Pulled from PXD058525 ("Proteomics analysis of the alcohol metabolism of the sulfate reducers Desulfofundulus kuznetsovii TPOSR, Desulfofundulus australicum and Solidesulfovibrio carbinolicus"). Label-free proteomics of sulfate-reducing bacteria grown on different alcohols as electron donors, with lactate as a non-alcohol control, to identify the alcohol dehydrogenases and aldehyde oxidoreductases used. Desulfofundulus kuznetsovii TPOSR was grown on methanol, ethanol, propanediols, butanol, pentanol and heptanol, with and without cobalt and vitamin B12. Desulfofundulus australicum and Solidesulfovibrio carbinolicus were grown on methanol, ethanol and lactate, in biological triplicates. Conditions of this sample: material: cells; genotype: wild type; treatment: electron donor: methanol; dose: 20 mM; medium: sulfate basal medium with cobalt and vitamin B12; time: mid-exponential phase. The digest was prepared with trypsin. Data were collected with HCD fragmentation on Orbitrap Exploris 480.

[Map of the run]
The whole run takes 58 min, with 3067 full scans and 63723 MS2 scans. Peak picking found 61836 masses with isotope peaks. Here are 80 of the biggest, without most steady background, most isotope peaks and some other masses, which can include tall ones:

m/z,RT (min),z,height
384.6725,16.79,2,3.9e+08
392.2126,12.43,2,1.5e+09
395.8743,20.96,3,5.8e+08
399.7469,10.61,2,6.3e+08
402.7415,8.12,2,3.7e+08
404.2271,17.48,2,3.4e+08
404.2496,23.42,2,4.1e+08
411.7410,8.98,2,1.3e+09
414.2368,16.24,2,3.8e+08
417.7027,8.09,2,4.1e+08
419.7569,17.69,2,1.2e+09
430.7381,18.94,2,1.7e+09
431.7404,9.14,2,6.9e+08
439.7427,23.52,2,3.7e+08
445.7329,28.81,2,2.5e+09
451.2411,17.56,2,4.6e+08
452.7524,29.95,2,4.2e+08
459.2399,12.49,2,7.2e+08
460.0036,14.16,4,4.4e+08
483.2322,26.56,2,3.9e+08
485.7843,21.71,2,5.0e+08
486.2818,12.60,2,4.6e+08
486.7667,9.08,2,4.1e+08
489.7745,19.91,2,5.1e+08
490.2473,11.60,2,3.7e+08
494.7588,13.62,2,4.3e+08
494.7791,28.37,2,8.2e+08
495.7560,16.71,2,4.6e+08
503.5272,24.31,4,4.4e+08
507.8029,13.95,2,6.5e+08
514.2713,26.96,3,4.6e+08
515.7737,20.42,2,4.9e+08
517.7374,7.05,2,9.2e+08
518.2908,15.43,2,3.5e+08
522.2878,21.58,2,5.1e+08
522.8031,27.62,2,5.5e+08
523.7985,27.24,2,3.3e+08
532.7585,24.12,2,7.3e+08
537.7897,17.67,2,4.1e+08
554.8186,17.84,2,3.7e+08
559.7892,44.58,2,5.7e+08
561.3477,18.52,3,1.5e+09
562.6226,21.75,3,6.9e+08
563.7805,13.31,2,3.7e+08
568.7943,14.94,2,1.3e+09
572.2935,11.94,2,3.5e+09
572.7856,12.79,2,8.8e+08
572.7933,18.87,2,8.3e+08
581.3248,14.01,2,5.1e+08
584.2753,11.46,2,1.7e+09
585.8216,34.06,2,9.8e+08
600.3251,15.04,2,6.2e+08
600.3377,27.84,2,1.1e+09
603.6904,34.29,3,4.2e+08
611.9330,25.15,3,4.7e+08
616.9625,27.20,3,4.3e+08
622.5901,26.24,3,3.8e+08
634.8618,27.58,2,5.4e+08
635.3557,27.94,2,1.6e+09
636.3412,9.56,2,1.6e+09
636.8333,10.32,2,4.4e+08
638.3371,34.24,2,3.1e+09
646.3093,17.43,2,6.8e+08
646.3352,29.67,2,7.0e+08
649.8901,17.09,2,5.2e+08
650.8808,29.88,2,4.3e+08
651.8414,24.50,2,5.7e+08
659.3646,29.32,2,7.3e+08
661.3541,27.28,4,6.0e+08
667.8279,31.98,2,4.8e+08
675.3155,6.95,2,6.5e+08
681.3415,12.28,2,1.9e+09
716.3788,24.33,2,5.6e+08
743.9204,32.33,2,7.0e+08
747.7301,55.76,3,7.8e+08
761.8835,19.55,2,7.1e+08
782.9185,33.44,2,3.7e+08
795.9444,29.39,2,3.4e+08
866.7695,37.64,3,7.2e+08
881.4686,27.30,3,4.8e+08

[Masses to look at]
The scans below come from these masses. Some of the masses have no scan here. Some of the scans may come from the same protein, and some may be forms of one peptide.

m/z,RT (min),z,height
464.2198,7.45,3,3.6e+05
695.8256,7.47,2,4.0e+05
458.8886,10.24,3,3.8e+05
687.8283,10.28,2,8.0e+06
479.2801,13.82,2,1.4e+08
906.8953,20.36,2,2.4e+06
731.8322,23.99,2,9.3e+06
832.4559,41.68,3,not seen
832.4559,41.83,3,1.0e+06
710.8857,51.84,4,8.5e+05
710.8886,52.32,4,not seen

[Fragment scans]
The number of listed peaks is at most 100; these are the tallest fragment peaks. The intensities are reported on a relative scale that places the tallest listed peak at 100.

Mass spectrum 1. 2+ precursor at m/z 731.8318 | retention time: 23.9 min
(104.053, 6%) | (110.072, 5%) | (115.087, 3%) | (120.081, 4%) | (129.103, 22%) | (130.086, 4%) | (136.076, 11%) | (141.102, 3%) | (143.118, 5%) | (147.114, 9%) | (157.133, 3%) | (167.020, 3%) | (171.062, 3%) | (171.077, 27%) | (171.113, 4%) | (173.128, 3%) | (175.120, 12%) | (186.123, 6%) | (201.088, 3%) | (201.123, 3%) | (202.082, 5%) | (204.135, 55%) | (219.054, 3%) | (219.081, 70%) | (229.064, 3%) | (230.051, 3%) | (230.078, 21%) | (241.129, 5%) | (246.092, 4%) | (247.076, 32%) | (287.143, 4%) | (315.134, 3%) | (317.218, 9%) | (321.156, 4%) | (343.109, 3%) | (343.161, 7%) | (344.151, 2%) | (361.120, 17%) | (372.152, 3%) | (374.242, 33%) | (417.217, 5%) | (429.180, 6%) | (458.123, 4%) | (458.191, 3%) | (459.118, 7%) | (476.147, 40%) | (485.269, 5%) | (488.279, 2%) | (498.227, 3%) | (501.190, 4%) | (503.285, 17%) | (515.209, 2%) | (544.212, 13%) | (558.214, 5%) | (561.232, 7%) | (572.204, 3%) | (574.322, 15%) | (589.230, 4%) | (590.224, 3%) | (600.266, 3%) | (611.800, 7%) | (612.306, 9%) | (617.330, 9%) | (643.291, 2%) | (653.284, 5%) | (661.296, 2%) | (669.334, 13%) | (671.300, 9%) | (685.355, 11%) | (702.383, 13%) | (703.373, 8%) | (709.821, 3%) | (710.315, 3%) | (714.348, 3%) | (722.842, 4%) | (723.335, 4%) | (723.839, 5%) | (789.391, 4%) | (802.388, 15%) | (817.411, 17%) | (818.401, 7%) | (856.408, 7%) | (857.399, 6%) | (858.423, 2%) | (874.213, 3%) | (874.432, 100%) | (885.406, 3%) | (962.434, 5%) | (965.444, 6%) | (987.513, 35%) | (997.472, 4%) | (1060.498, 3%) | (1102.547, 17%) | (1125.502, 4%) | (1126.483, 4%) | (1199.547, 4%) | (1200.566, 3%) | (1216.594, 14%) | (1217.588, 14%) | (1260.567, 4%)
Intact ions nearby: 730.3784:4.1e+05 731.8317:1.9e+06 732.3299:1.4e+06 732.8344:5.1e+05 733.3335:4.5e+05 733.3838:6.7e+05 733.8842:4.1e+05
Peptide call: DMNDLGDQAEGIGK, 99%
Fragment annotation: 104.053 immonium M, 129.103 y1-H2O, 130.086 y1-NH3, 143.118 internal-LG-CO, 147.114 y1, 171.113 internal-LG, 186.123 y2-H2O, 201.088 internal-AE, 202.082 internal-ND-CO, 204.135 y2, 219.081 a2, 229.064 b2-H2O, 230.078 internal-ND, 246.092 internal-MN, 247.076 b2, 315.134 internal-DQA, 317.218 y3, 343.109 b3-H2O, 343.161 internal-NDL, 361.120 b3, 372.152 internal-GDQA, 374.242 y4, 459.118 b4-NH3, 476.147 b4, 485.269 y5-H2O, 503.285 y5, 572.204 b5-NH3, 574.322 y6, 589.230 b5, 685.355 y7-NH3, 702.383 y7, 817.411 y8, 857.399 y9-NH3, 874.432 y9, 987.513 y10, 1102.547 y11, 1216.594 y12, 1217.588 y12 isotope

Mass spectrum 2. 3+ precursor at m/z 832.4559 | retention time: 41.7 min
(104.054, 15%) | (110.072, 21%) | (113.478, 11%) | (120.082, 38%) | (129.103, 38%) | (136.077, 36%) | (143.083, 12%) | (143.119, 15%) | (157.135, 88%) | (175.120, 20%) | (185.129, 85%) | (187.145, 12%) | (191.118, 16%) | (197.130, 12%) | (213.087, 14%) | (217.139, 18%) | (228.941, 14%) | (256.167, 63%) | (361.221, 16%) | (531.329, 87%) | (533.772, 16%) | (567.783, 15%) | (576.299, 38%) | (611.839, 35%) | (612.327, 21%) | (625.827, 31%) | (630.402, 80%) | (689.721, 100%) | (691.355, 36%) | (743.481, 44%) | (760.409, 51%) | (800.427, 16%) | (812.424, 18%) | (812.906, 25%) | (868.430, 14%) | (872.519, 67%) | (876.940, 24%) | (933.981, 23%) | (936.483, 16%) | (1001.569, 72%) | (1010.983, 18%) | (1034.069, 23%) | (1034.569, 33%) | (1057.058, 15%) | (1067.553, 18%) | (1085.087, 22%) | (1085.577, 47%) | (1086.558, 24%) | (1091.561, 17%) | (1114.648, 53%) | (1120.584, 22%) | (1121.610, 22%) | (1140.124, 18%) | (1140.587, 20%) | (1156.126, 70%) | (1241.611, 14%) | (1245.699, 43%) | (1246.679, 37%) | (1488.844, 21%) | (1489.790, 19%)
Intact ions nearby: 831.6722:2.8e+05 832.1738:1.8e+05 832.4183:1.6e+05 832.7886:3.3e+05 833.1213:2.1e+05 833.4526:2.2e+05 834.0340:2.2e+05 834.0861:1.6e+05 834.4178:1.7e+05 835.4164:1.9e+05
Peptide call: AIAAGTDKAHASGVMLEEIVGIVSR, 99%
Fragment annotation: 104.054 immonium M, 110.072 immonium H, 143.083 internal-AA, 157.135 a2, 175.120 y1, 185.129 b2, 256.167 b3, 361.221 y3, 531.329 y5, 567.783 b13-NH3++, 576.299 b13++, 625.827 b14++, 630.402 y6, 691.355 b15++, 743.481 y7, 812.424 b17++, 868.430 b18-NH3++, 872.519 y8, 876.940 b18++, 936.483 b10, 1001.569 y9, 1085.087 y21++, 1114.648 y10, 1120.584 y22++, 1156.126 y23++, 1245.699 y11, 1488.844 y14

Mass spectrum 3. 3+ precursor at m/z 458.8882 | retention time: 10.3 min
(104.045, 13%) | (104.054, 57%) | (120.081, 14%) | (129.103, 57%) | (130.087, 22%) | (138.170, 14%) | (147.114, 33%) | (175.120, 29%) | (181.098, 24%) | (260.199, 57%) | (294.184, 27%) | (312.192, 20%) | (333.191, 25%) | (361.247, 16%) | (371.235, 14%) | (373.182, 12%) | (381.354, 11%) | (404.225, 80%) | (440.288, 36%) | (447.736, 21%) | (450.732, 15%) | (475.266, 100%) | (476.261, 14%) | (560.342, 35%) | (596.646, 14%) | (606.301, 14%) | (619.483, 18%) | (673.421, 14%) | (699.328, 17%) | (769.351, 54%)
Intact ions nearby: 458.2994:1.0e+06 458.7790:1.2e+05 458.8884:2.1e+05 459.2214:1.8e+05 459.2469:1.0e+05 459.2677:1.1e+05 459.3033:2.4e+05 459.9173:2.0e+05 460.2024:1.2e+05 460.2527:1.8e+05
Peptide call: ISHGTSDAMAASAR, 90%
Fragment annotation: 104.054 immonium M, 175.120 y1, 333.191 y3, 404.225 y4, 475.266 y5, 606.301 y6, 769.351 b8

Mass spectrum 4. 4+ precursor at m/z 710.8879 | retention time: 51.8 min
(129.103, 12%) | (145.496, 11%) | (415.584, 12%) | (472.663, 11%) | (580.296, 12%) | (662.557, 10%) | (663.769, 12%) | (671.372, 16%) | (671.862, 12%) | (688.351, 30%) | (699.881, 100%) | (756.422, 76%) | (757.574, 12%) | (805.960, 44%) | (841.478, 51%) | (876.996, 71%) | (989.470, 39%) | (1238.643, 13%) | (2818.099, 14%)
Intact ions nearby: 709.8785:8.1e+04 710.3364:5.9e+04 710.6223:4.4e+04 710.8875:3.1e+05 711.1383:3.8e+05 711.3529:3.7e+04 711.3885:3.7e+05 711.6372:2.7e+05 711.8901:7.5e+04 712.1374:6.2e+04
Peptide call: KATAGAGMVSDVAAVIGNVNQLAEELRR, 90%
Fragment annotation: 580.296 b13++, 671.372 y11++, 688.351 b8, 699.881 y12++, 756.422 y13++, 805.960 y14++, 841.478 y15++, 876.996 y16++, 989.470 b11

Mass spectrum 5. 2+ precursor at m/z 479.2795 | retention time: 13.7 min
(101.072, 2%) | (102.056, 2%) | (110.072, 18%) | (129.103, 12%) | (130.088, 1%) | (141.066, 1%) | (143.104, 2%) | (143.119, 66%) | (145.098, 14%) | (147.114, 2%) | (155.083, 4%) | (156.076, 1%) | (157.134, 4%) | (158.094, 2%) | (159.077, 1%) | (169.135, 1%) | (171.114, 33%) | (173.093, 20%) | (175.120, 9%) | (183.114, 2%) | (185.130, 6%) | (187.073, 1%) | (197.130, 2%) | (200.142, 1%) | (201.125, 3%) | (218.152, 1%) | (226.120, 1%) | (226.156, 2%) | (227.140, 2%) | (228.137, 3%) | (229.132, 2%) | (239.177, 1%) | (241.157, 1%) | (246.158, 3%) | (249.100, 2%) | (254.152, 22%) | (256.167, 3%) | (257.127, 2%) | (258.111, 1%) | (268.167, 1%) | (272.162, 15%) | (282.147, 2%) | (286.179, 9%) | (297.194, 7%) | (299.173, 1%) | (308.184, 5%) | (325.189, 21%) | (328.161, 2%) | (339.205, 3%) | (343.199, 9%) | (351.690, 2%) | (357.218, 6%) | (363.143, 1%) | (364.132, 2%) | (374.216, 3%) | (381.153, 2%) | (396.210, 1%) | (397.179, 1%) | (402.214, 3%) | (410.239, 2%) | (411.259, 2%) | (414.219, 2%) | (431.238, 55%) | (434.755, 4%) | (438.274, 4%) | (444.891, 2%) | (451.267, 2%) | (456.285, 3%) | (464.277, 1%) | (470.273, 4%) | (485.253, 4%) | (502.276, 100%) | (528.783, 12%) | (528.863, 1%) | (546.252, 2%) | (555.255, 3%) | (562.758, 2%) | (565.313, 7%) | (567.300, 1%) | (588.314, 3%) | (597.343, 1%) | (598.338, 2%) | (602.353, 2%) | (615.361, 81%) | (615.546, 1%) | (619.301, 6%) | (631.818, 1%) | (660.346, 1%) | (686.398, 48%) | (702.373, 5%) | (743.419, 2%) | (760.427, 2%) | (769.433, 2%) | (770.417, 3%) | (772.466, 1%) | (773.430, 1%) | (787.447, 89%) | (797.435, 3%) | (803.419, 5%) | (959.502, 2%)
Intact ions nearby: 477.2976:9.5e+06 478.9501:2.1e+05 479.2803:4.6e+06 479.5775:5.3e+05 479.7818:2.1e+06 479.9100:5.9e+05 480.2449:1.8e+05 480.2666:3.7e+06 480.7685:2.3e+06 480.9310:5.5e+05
Peptide call: AVTALAGQAR, 99%
Fragment annotation: 101.072 immonium Q, 143.119 a2, 145.098 internal-TA-CO, 155.083 internal-TA-H2O, 157.134 internal-AL-CO, 158.094 y1-NH3, 171.114 b2, 173.093 internal-TA, 175.120 y1, 183.114 internal-VT-H2O, 185.130 internal-AL, 201.125 internal-VT, 229.132 y2-NH3, 246.158 y2, 254.152 b3-H2O, 256.167 internal-ALA, 257.127 internal-AGQ, 268.167 internal-TAL-H2O, 272.162 b3, 286.179 internal-TAL, 308.184 y6++, 325.189 b4-H2O, 328.161 internal-AGQA, 343.199 b4, 357.218 internal-TALA, 374.216 y3, 431.238 y4, 434.755 y9-H2O++, 438.274 b5-H2O, 456.285 b5, 470.273 precursor-H2O++, 485.253 y5-NH3, 502.276 y5, 598.338 y6-NH3, 615.361 y6, 686.398 y7, 769.433 y8-H2O, 770.417 y8-NH3, 787.447 y8

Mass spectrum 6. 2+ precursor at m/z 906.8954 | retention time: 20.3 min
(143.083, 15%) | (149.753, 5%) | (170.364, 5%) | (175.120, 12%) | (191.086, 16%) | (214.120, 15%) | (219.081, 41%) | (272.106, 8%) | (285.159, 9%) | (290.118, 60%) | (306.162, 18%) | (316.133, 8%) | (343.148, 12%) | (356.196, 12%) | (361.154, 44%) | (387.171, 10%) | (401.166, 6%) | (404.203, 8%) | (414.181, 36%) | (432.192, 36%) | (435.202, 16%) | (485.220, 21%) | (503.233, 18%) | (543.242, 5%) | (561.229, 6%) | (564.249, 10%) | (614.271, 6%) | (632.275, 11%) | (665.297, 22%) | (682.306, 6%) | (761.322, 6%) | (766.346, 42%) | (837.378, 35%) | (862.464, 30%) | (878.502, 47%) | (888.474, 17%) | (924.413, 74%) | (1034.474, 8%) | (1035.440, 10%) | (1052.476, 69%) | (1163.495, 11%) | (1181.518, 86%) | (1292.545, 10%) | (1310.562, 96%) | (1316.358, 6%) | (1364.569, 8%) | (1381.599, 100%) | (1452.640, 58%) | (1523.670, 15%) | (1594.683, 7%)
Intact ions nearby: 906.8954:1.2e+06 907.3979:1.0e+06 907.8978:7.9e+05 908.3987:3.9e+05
Peptide call: SMAAAAEEQSATTEQ[+0.9840]MR, 99%
Fragment annotation: 143.083 internal-AA, 175.120 y1, 191.086 a2, 214.120 internal-AAA, 219.081 b2, 272.106 b3-H2O, 285.159 internal-AAAA, 290.118 b3, 306.162 y2, 343.148 b4-H2O, 361.154 b4, 401.166 internal-AAEE, 414.181 b5-H2O, 432.192 b5, 435.202 y3, 485.220 b6-H2O, 503.233 b6, 564.249 y4, 614.271 b7-H2O, 632.275 b7, 665.297 y5, 682.306 y12-H2O++, 761.322 b8, 766.346 y6, 837.378 y7, 924.413 y8, 1034.474 y9-H2O, 1035.440 y9-NH3, 1052.476 y9, 1163.495 y10-H2O, 1181.518 y10, 1292.545 y11-H2O, 1310.562 y11, 1364.569 y12-NH3, 1381.599 y12, 1452.640 y13, 1523.670 y14

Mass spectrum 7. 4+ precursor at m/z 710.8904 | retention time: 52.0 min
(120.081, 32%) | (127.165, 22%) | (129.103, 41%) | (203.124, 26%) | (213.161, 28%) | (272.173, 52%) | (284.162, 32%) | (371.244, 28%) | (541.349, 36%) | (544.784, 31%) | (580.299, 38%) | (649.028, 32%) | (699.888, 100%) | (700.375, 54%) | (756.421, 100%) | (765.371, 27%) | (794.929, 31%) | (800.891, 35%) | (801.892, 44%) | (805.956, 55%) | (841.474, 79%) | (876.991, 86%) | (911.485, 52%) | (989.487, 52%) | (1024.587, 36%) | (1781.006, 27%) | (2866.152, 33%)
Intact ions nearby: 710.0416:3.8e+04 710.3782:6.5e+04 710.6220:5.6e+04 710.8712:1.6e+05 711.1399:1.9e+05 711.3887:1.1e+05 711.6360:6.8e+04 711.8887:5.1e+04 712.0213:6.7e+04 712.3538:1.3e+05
The same precursor as scan 4 and at about the same time. Shared peaks include scan 4's b11, b13++, y12++, y13++, y14++, y15++ and y16++.
Peptide call: KATAGAGMVSDVAAVIGNVNQLAEELRR, 60%
Fragment annotation: 213.161 internal-VI, 284.162 b3-NH3, 544.784 b12++, 580.299 b13++, 699.888 y12++, 756.421 y13++, 805.956 y14++, 841.474 y15++, 876.991 y16++, 989.487 b11

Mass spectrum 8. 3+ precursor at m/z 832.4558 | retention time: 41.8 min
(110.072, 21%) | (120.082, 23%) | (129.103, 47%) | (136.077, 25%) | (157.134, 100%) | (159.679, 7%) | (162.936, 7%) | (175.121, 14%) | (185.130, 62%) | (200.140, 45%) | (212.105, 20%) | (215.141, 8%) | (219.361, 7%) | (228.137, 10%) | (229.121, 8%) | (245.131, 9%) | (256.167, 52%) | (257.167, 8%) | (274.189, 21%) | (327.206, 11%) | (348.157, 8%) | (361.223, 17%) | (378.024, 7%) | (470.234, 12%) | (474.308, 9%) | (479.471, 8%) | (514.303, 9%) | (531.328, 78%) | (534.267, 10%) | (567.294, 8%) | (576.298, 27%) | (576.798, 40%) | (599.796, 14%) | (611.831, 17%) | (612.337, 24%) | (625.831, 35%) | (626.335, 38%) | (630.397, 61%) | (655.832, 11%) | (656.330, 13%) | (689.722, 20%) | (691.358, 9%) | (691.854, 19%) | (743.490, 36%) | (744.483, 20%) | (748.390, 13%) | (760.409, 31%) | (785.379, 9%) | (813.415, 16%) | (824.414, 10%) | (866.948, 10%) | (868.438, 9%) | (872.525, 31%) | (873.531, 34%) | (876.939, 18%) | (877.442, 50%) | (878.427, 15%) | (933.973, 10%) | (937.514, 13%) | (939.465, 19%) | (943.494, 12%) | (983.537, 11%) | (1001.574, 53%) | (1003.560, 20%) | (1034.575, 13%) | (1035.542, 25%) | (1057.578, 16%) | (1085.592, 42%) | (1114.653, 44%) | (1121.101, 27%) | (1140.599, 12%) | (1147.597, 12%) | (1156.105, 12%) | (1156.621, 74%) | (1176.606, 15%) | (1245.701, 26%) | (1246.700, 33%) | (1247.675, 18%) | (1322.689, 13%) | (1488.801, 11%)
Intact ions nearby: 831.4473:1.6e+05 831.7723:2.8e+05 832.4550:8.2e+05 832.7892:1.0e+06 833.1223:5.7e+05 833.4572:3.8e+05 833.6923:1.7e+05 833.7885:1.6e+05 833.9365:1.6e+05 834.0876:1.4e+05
The same precursor as scan 2 and at about the same time. The peaks in common include scan 2's y5, y6, y7, y8, y9, y10, y11 and y23++.
Peptide call: AIAAGTDKAHASGVMLEEIVGIVSR, 99%
Fragment annotation: 110.072 immonium H, 157.134 a2, 175.121 y1, 185.130 b2, 200.140 internal-KA, 245.131 y2-NH3, 256.167 b3, 257.167 y5-H2O++, 327.206 b4, 361.223 y3, 474.308 y4, 514.303 y5-NH3, 531.328 y5, 567.294 b13-H2O++, 576.298 b13++, 625.831 b14++, 626.335 b14++ isotope, 630.397 y6, 691.358 b15++, 743.490 y7, 868.438 b18-NH3++, 872.525 y8, 873.531 y8 isotope, 876.939 b18++, 1001.574 y9, 1114.653 y10, 1147.597 y23-NH3++, 1156.105 y23++, 1245.701 y11, 1246.700 y11 isotope, 1488.801 y14

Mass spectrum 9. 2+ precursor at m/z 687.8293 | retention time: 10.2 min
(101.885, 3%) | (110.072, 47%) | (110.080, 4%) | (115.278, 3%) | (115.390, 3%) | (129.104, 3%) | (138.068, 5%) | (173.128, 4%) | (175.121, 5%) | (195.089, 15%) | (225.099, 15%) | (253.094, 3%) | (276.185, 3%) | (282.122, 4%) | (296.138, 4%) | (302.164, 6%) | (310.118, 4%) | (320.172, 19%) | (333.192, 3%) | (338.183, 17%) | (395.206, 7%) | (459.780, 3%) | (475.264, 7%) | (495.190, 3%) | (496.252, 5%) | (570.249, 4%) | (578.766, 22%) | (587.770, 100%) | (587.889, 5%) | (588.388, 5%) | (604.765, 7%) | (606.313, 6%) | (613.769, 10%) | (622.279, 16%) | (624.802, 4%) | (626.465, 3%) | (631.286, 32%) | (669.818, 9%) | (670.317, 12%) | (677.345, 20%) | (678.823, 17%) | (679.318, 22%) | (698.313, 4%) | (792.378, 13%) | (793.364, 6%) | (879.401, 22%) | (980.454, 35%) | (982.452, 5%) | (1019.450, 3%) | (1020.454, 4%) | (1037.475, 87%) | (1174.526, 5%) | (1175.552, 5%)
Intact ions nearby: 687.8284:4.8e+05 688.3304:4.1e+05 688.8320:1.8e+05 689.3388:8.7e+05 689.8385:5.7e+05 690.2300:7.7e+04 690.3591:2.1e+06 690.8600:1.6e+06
Same neutral mass as scan 3, at another charge and at about the same time. The peaks in common include scan 3's y1, y3, y5 and y6.
Peptide call: ISHGTSDAMAASAR, 99%
Fragment annotation: 110.072 immonium H, 173.128 a2, 175.121 y1, 195.089 internal-HG, 225.099 internal-SH, 282.122 internal-SHG, 296.138 internal-HGT, 320.172 b3-H2O, 333.192 y3, 338.183 b3, 395.206 b4, 475.264 y5, 496.252 b5, 578.766 y12-H2O++, 587.770 y12++, 606.313 y6, 622.279 y13-H2O++, 631.286 y13++, 670.317 a7, 677.345 y7, 678.823 precursor-H2O++, 679.318 precursor-NH3++, 698.313 b7, 792.378 y8, 879.401 y9, 980.454 y10, 1019.450 y11-H2O, 1020.454 y11-NH3, 1037.475 y11, 1174.526 y12

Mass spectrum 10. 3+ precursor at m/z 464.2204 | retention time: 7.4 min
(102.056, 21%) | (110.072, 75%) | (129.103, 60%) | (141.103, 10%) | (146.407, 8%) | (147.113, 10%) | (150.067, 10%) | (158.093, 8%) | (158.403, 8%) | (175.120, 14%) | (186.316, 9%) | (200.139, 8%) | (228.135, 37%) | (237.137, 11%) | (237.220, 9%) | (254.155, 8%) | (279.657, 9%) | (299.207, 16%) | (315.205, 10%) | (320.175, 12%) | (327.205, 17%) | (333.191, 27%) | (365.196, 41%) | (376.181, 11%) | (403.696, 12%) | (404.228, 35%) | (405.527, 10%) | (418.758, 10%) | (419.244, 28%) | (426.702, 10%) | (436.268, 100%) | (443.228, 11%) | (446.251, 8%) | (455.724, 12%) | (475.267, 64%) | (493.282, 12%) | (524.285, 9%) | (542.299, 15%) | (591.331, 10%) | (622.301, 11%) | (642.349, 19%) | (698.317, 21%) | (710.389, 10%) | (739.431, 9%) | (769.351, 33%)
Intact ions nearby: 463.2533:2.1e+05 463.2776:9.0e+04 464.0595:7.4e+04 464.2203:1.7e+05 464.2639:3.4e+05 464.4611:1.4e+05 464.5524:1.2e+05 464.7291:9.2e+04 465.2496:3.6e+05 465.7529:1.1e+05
Compared with scan 9, the neutral mass is about 16.00 Da heavier. The peaks in common include scan 9's b7, y1, y3 and y5. Shifted by that mass: that scan's y6 to 622.301.
Peptide call: ISHGTSDAM[+15.9949]AASAR, 90%
Fragment annotation: 110.072 immonium H, 158.093 y1-NH3, 175.120 y1, 320.175 b3-H2O, 333.191 y3, 404.228 y4, 475.267 y5, 622.301 y6, 698.317 b7, 769.351 b8

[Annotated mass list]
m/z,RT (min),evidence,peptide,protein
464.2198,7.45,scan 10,ISHGTSDAM[+15.9949]AASAR,Methyl-accepting chemotaxis protein (A0A4P6HL20)
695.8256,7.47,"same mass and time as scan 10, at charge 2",ISHGTSDAM[+15.9949]AASAR,Methyl-accepting chemotaxis protein (A0A4P6HL20)
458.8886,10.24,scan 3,ISHGTSDAMAASAR,Methyl-accepting chemotaxis protein (A0A4P6HL20)
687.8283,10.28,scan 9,ISHGTSDAMAASAR,Methyl-accepting chemotaxis protein (A0A4P6HL20)
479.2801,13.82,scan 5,AVTALAGQAR,Methyl-accepting chemotaxis protein (A0A4P6HL20)
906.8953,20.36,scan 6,SMAAAAEEQSATTEQ[+0.9840]MR,Methyl-accepting chemotaxis protein (A0A4P6HL20)
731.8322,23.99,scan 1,DMNDLGDQAEGIGK,Methyl-accepting chemotaxis protein (A0A4P6HL20)
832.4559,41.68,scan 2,AIAAGTDKAHASGVMLEEIVGIVSR,Methyl-accepting chemotaxis protein (A0A4P6HL20)
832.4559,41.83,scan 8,AIAAGTDKAHASGVMLEEIVGIVSR,Methyl-accepting chemotaxis protein (A0A4P6HL20)
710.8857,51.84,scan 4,KATAGAGMVSDVAAVIGNVNQLAEELRR,Methyl-accepting chemotaxis protein (A0A4P6HL20)
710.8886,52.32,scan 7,KATAGAGMVSDVAAVIGNVNQLAEELRR (uncertain),"Methyl-accepting chemotaxis protein (A0A4P6HL20), if the peptide is right"

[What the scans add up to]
- Scans 1, 2, 3, 4, 5, 6, 8, 9 and 10: 6 peptides of Methyl-accepting chemotaxis protein (C3Y92_11605, A0A4P6HL20, Solidesulfovibrio carbinolicus). These scans cover residues 459-500, 578-602, 609-625 and 634-657 of its 675 residues. Scan 7 may belong here too.